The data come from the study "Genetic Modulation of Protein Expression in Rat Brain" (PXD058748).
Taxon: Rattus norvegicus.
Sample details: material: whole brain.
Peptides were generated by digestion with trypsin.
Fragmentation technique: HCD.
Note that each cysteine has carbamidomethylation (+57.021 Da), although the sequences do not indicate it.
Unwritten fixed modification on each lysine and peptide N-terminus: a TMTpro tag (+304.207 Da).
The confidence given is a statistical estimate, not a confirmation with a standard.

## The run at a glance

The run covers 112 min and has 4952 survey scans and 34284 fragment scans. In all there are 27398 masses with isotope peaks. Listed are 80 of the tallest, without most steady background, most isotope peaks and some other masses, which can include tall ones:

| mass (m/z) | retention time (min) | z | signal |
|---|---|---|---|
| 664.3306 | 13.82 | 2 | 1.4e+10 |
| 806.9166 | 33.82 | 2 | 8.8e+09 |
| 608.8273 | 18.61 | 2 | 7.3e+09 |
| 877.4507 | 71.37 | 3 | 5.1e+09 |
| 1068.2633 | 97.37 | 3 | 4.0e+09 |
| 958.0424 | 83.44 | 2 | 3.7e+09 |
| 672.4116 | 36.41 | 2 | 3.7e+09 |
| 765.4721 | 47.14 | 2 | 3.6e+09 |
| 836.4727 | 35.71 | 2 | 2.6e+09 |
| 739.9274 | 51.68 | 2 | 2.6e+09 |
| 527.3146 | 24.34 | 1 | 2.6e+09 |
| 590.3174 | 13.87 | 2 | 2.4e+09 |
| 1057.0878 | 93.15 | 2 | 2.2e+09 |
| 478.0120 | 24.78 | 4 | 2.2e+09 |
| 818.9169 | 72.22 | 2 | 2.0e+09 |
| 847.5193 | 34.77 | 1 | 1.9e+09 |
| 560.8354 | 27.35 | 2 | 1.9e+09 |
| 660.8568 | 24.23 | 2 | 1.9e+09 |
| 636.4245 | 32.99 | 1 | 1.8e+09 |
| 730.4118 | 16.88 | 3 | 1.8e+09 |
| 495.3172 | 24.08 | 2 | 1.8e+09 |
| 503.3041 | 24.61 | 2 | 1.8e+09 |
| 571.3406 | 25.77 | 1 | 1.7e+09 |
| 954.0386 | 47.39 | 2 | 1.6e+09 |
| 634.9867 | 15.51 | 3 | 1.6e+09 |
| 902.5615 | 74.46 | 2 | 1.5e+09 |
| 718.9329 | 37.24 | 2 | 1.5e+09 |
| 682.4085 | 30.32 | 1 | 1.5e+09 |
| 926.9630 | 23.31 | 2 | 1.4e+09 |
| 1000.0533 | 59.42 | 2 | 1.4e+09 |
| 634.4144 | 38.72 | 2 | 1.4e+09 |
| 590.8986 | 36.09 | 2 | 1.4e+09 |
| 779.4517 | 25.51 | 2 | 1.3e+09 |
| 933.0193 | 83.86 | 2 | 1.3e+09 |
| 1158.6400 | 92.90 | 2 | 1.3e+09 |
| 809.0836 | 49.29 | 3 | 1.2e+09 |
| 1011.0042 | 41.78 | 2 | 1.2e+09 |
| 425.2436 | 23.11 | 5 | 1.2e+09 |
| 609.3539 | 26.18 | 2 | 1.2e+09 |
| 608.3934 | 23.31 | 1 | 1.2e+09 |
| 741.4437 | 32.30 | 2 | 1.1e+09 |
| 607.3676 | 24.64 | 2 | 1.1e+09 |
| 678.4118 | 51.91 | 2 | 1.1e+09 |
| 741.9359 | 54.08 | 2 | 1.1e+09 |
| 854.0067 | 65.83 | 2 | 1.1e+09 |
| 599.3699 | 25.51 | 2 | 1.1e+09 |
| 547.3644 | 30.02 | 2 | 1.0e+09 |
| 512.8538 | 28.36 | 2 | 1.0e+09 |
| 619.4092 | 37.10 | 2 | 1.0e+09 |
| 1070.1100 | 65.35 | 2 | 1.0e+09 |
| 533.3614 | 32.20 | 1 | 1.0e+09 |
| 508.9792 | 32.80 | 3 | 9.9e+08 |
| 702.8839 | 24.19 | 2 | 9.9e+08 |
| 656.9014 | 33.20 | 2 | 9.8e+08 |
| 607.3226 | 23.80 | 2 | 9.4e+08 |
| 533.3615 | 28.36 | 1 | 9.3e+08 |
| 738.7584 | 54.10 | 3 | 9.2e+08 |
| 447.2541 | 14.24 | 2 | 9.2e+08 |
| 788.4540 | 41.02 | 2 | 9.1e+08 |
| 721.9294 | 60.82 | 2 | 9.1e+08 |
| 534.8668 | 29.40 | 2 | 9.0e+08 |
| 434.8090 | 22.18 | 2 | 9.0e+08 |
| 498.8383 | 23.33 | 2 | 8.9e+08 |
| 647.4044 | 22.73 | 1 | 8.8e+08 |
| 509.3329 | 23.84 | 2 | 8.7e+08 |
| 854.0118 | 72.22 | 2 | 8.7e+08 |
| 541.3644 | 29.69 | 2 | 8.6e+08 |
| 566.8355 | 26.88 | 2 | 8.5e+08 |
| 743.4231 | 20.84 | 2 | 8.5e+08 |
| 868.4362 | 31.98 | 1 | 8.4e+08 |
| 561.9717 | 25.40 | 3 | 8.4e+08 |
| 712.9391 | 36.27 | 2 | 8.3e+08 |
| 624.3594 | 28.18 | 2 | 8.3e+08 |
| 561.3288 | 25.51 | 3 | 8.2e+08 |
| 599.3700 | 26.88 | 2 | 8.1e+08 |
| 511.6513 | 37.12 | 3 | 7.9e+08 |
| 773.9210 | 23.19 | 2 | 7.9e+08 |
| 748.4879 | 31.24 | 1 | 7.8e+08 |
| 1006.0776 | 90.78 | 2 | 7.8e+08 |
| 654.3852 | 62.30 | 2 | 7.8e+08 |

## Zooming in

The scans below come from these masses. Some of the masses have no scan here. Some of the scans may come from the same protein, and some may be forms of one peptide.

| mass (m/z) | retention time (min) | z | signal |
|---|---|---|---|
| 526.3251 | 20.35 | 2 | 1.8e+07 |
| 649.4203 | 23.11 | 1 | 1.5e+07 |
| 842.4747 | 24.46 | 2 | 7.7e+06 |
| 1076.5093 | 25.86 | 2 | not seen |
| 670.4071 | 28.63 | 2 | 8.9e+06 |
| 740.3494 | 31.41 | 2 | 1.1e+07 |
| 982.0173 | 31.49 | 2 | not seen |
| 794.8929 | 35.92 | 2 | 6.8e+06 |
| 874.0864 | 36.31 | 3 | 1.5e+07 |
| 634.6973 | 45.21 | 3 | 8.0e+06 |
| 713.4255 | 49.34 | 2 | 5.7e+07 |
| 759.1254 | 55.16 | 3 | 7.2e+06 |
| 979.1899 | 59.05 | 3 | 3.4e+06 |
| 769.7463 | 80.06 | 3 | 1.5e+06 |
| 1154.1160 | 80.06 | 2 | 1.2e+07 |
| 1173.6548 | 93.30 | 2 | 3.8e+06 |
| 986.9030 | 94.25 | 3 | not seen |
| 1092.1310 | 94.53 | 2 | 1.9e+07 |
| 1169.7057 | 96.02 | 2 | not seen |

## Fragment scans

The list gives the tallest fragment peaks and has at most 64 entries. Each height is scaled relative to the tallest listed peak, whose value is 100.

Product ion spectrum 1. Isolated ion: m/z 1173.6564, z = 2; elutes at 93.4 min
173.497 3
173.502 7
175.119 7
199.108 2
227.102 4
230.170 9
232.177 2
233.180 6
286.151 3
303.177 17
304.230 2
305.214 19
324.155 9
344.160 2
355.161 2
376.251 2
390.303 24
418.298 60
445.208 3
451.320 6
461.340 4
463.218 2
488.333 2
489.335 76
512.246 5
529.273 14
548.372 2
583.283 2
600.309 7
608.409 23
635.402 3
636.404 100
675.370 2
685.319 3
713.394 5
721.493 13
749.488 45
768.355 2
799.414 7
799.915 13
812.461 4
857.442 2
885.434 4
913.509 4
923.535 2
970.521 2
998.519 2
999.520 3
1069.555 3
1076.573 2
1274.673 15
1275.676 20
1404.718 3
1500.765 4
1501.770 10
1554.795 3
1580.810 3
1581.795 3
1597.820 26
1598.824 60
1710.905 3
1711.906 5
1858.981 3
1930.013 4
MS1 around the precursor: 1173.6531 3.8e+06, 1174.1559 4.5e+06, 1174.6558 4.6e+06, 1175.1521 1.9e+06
Leading candidate: LAFLPPEPTYTVLAPEQR
Estimated confidence: 0.99
Protein: Alpha/beta hydrolase domain-containing protein 17C (Abhd17c, B5DFK7)
Peak identities:
ion	m/z
y1	175.119
y2	303.177
y4	529.273
y5	600.309
y6	713.394
y7	812.461
y8	913.509
y9	1076.573
y11	1274.673
y13	1500.765
y14	1597.820
y14^2	799.414
y15	1710.905
b1	418.298
b2	489.335
b3	636.404
b4	749.488
y2-17	286.151
y4-17	512.246
y5-17	583.283
a1	390.303
a2	461.340
a3	608.409
a4	721.493
internal-PT	199.108
internal-PE	227.102
internal-PPE	324.155
internal-PEQ	355.161
internal-PTYT	463.218
internal-PTYTVL	675.370
internal-PPEPTY	685.319
whole tag	305.214
y14^2 13C	799.915
y11 13C	1275.676
y15 13C	1711.906

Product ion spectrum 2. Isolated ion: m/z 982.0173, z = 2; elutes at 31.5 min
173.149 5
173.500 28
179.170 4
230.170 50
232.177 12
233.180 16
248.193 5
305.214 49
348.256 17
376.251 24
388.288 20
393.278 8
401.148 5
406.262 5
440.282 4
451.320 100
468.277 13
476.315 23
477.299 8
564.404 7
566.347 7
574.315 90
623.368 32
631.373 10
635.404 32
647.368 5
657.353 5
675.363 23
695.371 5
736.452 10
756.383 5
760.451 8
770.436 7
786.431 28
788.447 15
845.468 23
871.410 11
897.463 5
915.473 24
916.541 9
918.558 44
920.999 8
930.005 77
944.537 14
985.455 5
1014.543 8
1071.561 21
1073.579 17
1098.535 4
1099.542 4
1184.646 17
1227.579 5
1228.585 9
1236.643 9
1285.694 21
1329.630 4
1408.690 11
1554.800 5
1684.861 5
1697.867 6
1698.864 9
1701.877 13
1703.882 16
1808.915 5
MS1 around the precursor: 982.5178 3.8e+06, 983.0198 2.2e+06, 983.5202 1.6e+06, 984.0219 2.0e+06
Leading candidate: YSSNDNLETPSK
Estimated confidence: 0.99
Protein: Occludin (Ocln, Q6P6T5)
Peak identities:
ion	m/z
y1	451.320
y3	635.404
y4	736.452
b1	468.277
b4	756.383
b5	871.410
b6	985.455
b7	1098.535
b8	1227.579
a1	440.282
whole tag	305.214
b7 13C	1099.542

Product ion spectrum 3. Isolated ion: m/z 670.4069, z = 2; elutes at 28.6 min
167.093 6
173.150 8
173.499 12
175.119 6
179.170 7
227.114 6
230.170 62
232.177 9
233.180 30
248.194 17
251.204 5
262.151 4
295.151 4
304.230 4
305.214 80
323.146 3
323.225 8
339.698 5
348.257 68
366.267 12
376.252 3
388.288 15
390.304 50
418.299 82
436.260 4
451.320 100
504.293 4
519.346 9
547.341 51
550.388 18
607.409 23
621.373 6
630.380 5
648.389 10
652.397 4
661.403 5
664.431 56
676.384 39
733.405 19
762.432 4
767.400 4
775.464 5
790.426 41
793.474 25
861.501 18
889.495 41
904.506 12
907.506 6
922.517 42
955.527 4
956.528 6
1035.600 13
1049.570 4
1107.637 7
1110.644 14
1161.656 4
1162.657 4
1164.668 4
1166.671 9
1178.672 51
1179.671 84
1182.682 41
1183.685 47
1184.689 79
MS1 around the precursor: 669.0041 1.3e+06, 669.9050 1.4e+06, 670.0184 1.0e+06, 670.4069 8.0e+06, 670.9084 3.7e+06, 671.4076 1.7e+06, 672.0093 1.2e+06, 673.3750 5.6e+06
Leading candidate: IEDAGVK
Estimated confidence: 0.25
Also possible: LEDAGVK [0.25]
These differ only by I and L, which have the same mass.
Protein: NLR family, pyrin domain containing 4 (Nlrp4, D3ZP31), if the peptide is right
Peak identities for the first candidate:
ion	m/z
y1	451.320
y2	550.388
y3	607.409
y5	793.474
y6	922.517
b1	418.299
b2	547.341
b4	733.405
b5	790.426
b6	889.495
y5-18	775.464
y6-18	904.506
a1	390.304
a2	519.346
a5	762.432
a6	861.501
precursor-18^2	661.403
whole tag	305.214

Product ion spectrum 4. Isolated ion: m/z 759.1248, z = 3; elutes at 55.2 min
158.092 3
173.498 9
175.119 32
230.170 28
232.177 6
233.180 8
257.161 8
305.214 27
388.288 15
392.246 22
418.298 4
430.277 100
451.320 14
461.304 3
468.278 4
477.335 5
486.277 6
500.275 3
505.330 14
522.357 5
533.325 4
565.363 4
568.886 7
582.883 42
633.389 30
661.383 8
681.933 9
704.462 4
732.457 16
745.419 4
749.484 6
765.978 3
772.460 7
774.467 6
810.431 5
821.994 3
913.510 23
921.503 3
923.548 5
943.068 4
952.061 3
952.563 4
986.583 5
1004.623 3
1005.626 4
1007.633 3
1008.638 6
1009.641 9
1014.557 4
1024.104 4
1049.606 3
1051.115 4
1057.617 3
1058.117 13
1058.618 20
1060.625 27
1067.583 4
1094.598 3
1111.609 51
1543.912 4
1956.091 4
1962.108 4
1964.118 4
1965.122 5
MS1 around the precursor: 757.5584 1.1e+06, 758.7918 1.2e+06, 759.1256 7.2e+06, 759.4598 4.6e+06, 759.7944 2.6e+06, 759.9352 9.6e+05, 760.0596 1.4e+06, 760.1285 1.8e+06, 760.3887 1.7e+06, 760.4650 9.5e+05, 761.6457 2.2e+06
Leading candidate: SLQVKPTPALSDGVVR
Estimated confidence: 0.99
Protein: G-rich sequence factor 1 (Grsf1, A0A8I6G4I5)
Peak identities:
ion	m/z
y1	175.119
y4	430.277
y7	745.419
y9	913.510
y10	1014.557
y11	1111.609
y12	1543.912
y12^2	772.460
y13^2	821.994
b1	392.246
b2	505.330
b3	633.389
b4	732.457
b5^2	582.883
b7^2	681.933
b9^2	765.978
b12^2	923.548
b13^2	952.061
y1-17	158.092
y2-17	257.161
a2	477.335
a4	704.462
whole tag	305.214
b13^2 13C	952.563

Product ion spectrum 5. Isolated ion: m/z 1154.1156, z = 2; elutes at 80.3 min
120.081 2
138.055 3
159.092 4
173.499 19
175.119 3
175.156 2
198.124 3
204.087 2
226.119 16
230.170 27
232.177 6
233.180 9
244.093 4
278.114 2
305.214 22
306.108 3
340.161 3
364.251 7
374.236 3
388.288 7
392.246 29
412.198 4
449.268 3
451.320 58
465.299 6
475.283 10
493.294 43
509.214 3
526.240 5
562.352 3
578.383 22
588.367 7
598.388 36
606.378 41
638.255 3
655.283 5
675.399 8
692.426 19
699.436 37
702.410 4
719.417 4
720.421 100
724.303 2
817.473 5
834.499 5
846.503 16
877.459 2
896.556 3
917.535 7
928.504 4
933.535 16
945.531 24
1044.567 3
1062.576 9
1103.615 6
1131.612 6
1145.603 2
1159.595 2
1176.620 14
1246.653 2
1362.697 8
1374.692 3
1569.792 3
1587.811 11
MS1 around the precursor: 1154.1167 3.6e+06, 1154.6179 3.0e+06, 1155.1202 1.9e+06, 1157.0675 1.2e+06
Leading candidate: STLNPQWNESFTFK
Estimated confidence: 0.99
Protein: Protein kinase C alpha type (Prkca, P05696)
Peak identities:
ion	m/z
y1	451.320
y2	598.388
y3	699.436
y4	846.503
y5	933.535
y6	1062.576
y7	1176.620
y8	1362.697
y10	1587.811
b1	392.246
b2	493.294
b3	606.378
b4	720.421
b5	817.473
b6	945.531
b7	1131.612
b9	1374.692
y6-18	1044.567
y7-17	1159.595
y10-18	1569.792
b2-18	475.283
b3-18	588.367
b4-18	702.410
b6-17	928.504
a1	364.251
a2	465.299
a3	578.383
a4	692.426
a6	917.535
a7	1103.615
precursor-17^2	1145.603
internal-PQ-28	198.124
internal-PQ	226.119
internal-NE	244.093
internal-NPQ	340.161
internal-PQW	412.198
internal-NPQW	526.240
internal-PQWNE	655.283
imm F	120.081
imm W	159.092
whole tag	305.214

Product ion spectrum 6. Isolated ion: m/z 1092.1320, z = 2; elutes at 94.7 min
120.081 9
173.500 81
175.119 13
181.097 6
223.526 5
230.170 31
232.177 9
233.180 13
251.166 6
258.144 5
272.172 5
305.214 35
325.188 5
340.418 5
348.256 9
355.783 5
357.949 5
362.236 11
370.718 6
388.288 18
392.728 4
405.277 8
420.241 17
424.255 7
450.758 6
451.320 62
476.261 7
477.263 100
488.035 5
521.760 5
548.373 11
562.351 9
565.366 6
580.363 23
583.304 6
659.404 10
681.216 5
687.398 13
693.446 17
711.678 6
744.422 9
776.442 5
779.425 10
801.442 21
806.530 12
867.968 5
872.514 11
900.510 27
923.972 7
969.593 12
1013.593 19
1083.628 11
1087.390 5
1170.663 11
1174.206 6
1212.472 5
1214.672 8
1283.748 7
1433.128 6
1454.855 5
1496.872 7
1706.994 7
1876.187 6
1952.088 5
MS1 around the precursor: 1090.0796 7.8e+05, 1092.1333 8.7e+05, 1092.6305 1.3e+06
Leading candidate: GDPLGGVISNYLLEK
Estimated confidence: 0.99
Protein: Unconventional myosin-Ib (Myo1b, Q05096)
Peak identities:
ion	m/z
y1	451.320
y2	580.363
y3	693.446
y4	806.530
y5	969.593
y6	1083.628
y7	1170.663
y8	1283.748
y11	1496.872
y13	1706.994
b1	362.236
b2	477.263
b4	687.398
b5	744.422
b6	801.442
b7	900.510
b8	1013.593
b10	1214.672
y2-18	562.351
a4	659.404
a7	872.514
internal-PLGG	325.188
internal-PLGGV	424.255
whole tag	305.214

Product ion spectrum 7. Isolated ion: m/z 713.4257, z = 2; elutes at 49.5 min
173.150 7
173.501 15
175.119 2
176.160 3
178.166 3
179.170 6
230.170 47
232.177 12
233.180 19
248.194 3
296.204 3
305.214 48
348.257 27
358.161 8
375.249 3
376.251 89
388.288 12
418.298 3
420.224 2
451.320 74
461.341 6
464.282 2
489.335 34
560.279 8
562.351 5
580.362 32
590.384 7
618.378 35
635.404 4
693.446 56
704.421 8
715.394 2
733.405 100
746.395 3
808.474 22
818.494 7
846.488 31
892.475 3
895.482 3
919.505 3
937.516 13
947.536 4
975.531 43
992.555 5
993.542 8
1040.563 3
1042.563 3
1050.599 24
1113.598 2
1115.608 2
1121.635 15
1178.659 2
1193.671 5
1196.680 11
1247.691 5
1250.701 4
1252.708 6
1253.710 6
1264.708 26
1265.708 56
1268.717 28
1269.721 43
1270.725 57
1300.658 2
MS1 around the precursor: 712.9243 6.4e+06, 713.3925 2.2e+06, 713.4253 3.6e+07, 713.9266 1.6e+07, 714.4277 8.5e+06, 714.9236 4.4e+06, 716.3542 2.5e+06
Leading candidate: ALEDLEK
Estimated confidence: 0.70
Peak identities:
ion	m/z
y1	451.320
y2	580.362
y3	693.446
y4	808.474
y5	937.516
y6	1050.599
b1	376.251
b2	489.335
b3	618.378
b4	733.405
b5	846.488
b6	975.531
y2-18	562.351
y5-18	919.505
b4-18	715.394
a1	348.257
a2	461.341
a3	590.384
a5	818.494
a6	947.536
precursor-18^2	704.421
internal-LED	358.161
whole tag	305.214

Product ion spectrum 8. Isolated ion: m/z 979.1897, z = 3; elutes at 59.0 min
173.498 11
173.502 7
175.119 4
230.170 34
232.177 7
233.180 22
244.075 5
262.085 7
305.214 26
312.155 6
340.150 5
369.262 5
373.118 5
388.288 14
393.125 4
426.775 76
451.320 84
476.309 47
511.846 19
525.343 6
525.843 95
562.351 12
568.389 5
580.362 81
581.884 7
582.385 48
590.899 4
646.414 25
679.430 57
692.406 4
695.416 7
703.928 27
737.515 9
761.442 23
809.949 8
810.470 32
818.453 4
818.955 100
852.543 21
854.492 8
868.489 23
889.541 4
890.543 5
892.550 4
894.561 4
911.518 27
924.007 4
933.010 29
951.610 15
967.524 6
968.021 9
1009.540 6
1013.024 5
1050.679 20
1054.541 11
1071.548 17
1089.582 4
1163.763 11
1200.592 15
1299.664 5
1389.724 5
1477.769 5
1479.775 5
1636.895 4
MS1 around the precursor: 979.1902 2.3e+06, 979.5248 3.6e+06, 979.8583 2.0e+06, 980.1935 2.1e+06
Leading candidate: KDVVIQDDDVECTMVEK
Estimated confidence: 0.99
Protein: Protein kinase C alpha type (Prkca, P05696) (or a close relative)
Peak identities:
ion	m/z
y1	451.320
y2	580.362
y3	679.430
y4	810.470
y5	911.518
y6	1071.548
y7	1200.592
y8	1299.664
b1	737.515
b1^2	369.262
b2	852.543
b2^2	426.775
b3	951.610
b3^2	476.309
b4	1050.679
b4^2	525.843
b5	1163.763
b5^2	582.385
b6^2	646.414
b7^2	703.928
b8^2	761.442
b9	1636.895
b9^2	818.955
b10^2	868.489
b11^2	933.010
b12^2	1013.024
y2-18	562.351
b7-17^2	695.416
b9-18^2	809.949
b11-18^2	924.007
internal-CT-18	244.075
internal-CT	262.085
internal-CTM	393.125
whole tag	305.214

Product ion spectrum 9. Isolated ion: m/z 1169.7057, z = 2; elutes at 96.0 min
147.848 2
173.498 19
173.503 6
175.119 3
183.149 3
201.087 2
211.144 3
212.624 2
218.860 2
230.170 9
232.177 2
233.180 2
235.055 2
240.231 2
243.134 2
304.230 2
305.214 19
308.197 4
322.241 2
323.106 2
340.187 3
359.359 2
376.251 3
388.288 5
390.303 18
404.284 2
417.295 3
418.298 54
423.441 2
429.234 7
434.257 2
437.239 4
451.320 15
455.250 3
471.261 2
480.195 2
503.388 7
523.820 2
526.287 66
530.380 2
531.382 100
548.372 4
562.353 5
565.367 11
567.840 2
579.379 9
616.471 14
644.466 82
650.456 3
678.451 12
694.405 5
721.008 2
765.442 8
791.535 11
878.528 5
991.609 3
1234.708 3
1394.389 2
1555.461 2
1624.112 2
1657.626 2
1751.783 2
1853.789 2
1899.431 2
Leading candidate: IFLLTNNNLLLADQK
Estimated confidence: 0.99
Protein: Unconventional myosin-Ib (Myo1b, Q05096)
Peak identities:
ion	m/z
y1	451.320
y2	579.379
y3	694.405
y4	765.442
y5	878.528
y6	991.609
b1	418.298
b2	565.367
b3	678.451
b4	791.535
b8	1234.708
y2-17	562.353
a1	390.303
a3	650.456
whole tag	305.214

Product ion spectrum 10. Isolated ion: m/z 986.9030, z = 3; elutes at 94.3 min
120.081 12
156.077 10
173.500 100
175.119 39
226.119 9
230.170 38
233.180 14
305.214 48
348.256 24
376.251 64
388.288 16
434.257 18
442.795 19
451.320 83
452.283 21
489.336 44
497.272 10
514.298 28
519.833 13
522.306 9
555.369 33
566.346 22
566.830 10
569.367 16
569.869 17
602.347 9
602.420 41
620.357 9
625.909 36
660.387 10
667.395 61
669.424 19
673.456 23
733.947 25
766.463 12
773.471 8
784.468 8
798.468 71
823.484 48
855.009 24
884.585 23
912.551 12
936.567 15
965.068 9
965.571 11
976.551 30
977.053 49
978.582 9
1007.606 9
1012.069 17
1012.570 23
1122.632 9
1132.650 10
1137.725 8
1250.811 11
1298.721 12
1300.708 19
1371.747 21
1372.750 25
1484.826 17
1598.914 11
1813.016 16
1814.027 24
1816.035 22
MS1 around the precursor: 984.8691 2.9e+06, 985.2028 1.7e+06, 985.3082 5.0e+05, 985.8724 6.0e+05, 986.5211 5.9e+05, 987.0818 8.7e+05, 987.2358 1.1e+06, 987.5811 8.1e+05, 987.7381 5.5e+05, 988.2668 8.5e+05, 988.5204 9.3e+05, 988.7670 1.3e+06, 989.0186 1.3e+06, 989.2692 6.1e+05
Leading candidate: FKPGVISEELQDALGVTDK
Estimated confidence: 0.99
Protein: Zinc finger CCHC domain-containing protein 8 (Zcchc8, D3ZUL8)
Peak identities:
ion	m/z
y1	451.320
y2	566.346
y3	667.395
y4	766.463
y5	823.484
y6	936.567
y7	1007.606
y8	1122.632
b1	452.283
b2	884.585
b2^2	442.795
b4^2	519.833
b5	1137.725
b5^2	569.367
b6	1250.811
b6^2	625.909
b7^2	669.424
b8^2	733.947
b9^2	798.468
b10^2	855.009
b12^2	976.551
b13^2	1012.069
imm F	120.081
whole tag	305.214
b5^2 13C	569.869
b12^2 13C	977.053
b13^2 13C	1012.570

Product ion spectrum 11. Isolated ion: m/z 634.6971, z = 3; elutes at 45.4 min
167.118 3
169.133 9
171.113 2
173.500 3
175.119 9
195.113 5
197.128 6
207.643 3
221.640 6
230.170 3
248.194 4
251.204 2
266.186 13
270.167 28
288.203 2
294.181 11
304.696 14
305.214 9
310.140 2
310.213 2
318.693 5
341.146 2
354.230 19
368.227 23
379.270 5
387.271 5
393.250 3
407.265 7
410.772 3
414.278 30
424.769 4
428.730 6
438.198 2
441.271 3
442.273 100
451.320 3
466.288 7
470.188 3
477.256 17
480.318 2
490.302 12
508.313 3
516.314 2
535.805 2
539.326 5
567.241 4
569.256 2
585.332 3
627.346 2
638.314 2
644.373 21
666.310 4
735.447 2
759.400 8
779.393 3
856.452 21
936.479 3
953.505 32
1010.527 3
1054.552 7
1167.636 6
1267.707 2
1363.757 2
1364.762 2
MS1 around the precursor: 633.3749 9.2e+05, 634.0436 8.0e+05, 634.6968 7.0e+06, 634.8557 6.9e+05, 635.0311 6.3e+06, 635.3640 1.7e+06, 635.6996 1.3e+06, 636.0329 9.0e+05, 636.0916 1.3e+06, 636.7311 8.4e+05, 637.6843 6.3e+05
Leading candidate: HPPVLTPPDQEVIR
Estimated confidence: 0.99
Protein: a variant or close relative of Protein kinase C alpha type (Prkca, P05696)
Peak identities:
ion	m/z
y1	175.119
y2	288.203
y3	387.271
y4	516.314
y5	644.373
y6	759.400
y7	856.452
y7^2	428.730
y8	953.505
y8^2	477.256
y9	1054.552
y10	1167.636
y12	1363.757
b1	442.273
b1^2	221.640
b2	539.326
b2^2	270.167
b3^2	318.693
b4	735.447
b4^2	368.227
b5^2	424.769
y5-17	627.346
y8-17	936.479
b6-18^2	466.288
a1	414.278
internal-PP-28	167.118
internal-PV-28	169.133
internal-PP	195.113
internal-PV	197.128
internal-PPV	294.181
internal-PPD	310.140
internal-PVL	310.213
internal-PDQ	341.146
internal-PPVL	407.265
internal-PPDQ	438.198
internal-PDQE	470.188
internal-PPVLT	508.313
internal-PPDQE	567.241
internal-PDQEV	569.256
internal-PPDQEV	666.310
whole tag	305.214
y12 13C	1364.762

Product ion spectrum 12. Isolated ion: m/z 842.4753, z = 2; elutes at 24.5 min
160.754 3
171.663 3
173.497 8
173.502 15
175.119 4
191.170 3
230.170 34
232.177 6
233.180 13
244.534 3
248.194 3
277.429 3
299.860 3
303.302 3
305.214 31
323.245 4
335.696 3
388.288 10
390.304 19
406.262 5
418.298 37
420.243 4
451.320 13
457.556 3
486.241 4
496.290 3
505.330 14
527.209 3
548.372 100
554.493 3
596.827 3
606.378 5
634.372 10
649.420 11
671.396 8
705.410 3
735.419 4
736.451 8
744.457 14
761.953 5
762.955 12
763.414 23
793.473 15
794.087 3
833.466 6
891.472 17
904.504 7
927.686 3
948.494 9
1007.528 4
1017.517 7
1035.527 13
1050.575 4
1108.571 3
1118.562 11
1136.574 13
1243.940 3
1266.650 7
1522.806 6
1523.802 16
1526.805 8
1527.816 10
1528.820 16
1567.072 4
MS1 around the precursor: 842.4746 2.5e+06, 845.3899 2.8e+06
Leading candidate: LSEEQGSTPK
Estimated confidence: 0.99
Protein: Family with sequence similarity 13, member C (Fam13c, A0ABK0LGU6)
Peak identities:
ion	m/z
y1	451.320
y2	548.372
y3	649.420
y4	736.451
y5	793.473
y7	1050.575
y9	1266.650
b1	418.298
b2	505.330
b3	634.372
b4	763.414
b5	891.472
b6	948.494
b7	1035.527
b8	1136.574
y6-17	904.504
b7-18	1017.517
b8-18	1118.562
a1	390.304
a3	606.378
a4	735.419
a7	1007.528
precursor-18^2	833.466
whole tag	305.214

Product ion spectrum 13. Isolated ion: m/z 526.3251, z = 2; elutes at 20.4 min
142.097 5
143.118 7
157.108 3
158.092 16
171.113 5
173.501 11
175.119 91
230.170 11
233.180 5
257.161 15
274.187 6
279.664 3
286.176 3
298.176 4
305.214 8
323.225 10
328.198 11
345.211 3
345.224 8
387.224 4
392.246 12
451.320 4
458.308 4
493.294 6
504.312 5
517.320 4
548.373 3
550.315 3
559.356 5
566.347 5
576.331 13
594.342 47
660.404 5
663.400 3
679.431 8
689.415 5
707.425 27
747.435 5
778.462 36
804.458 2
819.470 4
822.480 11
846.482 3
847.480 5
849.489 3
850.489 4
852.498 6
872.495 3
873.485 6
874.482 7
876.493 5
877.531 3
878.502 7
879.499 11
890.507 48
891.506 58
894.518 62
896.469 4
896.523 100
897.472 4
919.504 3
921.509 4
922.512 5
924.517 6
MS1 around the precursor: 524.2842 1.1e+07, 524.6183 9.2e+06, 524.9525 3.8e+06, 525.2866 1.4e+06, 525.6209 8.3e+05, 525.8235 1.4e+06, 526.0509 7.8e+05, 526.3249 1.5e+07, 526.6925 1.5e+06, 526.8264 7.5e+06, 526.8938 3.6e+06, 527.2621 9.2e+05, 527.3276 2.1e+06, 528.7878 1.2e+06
Leading candidate: STTIAVR
Estimated confidence: 0.99
Protein: Vomeronasal type-1 receptor 93 (Vom1r93, Q5J3L7) (or a close relative)
Peak identities:
ion	m/z
y1	175.119
y2	274.187
y3	345.224
y4	458.308
y5	559.356
y6	660.404
b1	392.246
b2	493.294
b3	594.342
b4	707.425
b5	778.462
b6	877.531
y1-18	157.108
y1-17	158.092
y2-17	257.161
y3-17	328.198
b3-18	576.331
b4-18	689.415
a3	566.347
a4	679.431
precursor-18^2	517.320
internal-TIA	286.176
internal-TTIA	387.224
whole tag	305.214

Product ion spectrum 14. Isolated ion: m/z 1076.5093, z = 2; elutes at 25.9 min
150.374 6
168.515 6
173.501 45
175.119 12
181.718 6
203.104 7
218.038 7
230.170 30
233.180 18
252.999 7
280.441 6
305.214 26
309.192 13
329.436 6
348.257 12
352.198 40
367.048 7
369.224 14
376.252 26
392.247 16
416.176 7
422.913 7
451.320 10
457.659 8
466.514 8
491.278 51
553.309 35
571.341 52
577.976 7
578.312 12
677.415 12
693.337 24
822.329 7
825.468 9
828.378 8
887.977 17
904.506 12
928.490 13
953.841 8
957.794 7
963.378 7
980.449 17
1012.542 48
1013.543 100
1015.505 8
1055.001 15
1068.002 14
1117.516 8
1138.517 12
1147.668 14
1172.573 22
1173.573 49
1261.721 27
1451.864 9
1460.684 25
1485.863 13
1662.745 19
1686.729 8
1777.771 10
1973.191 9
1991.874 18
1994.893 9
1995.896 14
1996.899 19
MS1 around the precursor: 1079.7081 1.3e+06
Leading candidate: ADSDTADSACTTVPSPPR
Estimated confidence: 0.99
Protein: Ephrin type-B receptor 3 (Ephb3, A6JS76)
Peak identities:
ion	m/z
y1	175.119
y3	369.224
y5	553.309
y11	1172.573
b1	376.252
b2	491.278
b3	578.312
b4	693.337
b7	980.449
b9	1138.517
y3-17	352.198
a1	348.257
precursor-17^2	1068.002
whole tag	305.214

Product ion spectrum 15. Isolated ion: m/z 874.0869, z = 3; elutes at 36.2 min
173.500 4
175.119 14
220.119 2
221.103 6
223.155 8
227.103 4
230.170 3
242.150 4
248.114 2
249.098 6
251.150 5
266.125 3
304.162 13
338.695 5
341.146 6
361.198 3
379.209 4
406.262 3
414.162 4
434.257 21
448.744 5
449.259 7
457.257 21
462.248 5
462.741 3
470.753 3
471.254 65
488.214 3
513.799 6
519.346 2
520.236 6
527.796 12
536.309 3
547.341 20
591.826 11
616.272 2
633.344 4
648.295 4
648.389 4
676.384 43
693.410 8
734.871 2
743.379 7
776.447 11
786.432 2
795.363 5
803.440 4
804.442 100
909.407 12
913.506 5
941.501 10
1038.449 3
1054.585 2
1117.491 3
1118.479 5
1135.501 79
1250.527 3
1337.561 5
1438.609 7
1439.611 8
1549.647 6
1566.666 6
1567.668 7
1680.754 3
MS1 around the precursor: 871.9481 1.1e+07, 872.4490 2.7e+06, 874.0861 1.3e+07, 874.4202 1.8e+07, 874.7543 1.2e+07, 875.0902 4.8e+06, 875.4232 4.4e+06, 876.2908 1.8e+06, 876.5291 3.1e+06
Leading candidate: ELEQHIQTSDPENFQSEER
Estimated confidence: 0.99
Protein: Ubiquitin carboxyl-terminal hydrolase 47 (Usp47, A0A8I6A571)
Peak identities:
ion	m/z
y1	175.119
y2	304.162
y4	520.236
y5	648.295
y6	795.363
y7	909.407
y8	1038.449
y9	1135.501
y10	1250.527
y11	1337.561
y12	1438.609
y13	1566.666
b1	434.257
b2	547.341
b3	676.384
b4	804.442
b5	941.501
b5^2	471.254
b6	1054.585
b6^2	527.796
b7^2	591.826
b10^2	743.379
y9-18	1117.491
y9-17	1118.479
y13-17	1549.647
b4-18	786.432
b5-18^2	462.248
b5-17^2	462.741
b8-18^2	633.344
b10-17^2	734.871
a1	406.262
a2	519.346
a3	648.389
a4	776.447
a5	913.506
internal-HI-28	223.155
internal-PE	227.103
internal-IQ	242.150
internal-HI	251.150
internal-QH	266.125
internal-PEN	341.146
internal-QHI	379.209
internal-PENF	488.214
internal-PENFQ	616.272
y12 13C	1439.611
y13 13C	1567.668

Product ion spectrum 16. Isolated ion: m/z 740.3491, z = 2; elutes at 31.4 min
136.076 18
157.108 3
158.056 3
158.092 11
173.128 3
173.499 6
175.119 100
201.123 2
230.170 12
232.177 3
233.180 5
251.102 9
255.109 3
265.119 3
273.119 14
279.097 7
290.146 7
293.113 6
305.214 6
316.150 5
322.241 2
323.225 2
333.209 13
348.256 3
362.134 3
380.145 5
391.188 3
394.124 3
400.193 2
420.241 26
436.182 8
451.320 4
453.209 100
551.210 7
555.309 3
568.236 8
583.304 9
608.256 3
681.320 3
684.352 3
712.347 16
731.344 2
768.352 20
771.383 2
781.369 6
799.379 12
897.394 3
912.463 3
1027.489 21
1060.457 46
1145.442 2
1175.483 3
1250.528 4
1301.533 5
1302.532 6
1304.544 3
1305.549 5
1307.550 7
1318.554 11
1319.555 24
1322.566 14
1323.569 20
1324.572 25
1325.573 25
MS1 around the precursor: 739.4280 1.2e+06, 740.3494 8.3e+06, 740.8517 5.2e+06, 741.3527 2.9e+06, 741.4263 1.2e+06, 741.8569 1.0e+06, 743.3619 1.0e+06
Leading candidate: DYESLDYDR
Estimated confidence: 0.99
Protein: Chloride channel protein (Clcn6, A6IU39)
Peak identities:
ion	m/z
y1	175.119
y2	290.146
y3	453.209
y4	568.236
y5	681.320
y6	768.352
y7	897.394
y8	1060.457
b1	420.241
b2	583.304
b3	712.347
b4	799.379
b5	912.463
b6	1027.489
y1-18	157.108
y1-17	158.092
y2-17	273.119
y3-17	436.182
y4-17	551.210
b4-18	781.369
a2	555.309
a3	684.352
a4	771.383
precursor-18^2	731.344
internal-SL-28	173.128
internal-SL	201.123
internal-DY-28	251.102
internal-YE-28	265.119
internal-DY	279.097
internal-YE	293.113
internal-SLD	316.150
internal-YES-18	362.134
internal-YES	380.145
internal-DYD	394.124
imm Y	136.076
whole tag	305.214

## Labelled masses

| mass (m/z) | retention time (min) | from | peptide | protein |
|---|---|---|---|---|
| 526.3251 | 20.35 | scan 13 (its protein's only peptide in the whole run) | STTIAVR | Vom1r93 (or a close relative) (rests on one peptide) |
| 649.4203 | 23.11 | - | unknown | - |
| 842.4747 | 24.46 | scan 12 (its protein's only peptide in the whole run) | LSEEQGSTPK | Fam13c (rests on one peptide) |
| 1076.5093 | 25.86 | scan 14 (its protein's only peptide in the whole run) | ADSDTADSACTTVPSPPR | Ephb3 (rests on one peptide) |
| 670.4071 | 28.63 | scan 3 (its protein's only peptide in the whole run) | IEDAGVK (only a guess) | Nlrp4, if the peptide is right (rests on one peptide) |
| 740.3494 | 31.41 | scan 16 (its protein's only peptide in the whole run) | DYESLDYDR | Clcn6 (rests on one peptide) |
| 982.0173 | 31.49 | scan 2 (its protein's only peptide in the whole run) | YSSNDNLETPSK | Ocln (rests on one peptide) |
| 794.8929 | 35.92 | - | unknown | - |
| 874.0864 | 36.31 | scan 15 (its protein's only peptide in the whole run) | ELEQHIQTSDPENFQSEER | Usp47 (rests on one peptide) |
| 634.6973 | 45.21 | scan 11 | HPPVLTPPDQEVIR | a variant or close relative of Prkca |
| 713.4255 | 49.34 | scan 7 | ALEDLEK (uncertain) | - |
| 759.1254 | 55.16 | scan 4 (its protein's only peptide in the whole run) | SLQVKPTPALSDGVVR | Grsf1 (rests on one peptide) |
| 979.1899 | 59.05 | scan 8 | KDVVIQDDDVECTMVEK | Prkca (or a close relative) |
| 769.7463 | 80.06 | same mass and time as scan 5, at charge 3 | STLNPQWNESFTFK | Prkca |
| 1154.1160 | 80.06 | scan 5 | STLNPQWNESFTFK | Prkca |
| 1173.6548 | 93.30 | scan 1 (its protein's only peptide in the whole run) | LAFLPPEPTYTVLAPEQR | Abhd17c (rests on one peptide) |
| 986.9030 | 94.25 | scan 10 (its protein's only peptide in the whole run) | FKPGVISEELQDALGVTDK | Zcchc8 (rests on one peptide) |
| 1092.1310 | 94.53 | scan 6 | GDPLGGVISNYLLEK | Myo1b |
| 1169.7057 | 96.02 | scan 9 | IFLLTNNNLLLADQK | Myo1b |

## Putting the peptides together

- Scans 5, 8 and 11: 3 peptides of Protein kinase C alpha type (Prkca, P05696) or of its close relatives.
- Scans 6 and 9: 2 peptides of Unconventional myosin-Ib (Myo1b, Q05096). These scans cover residues 178-192 and 1007-1021 of its 1136 residues.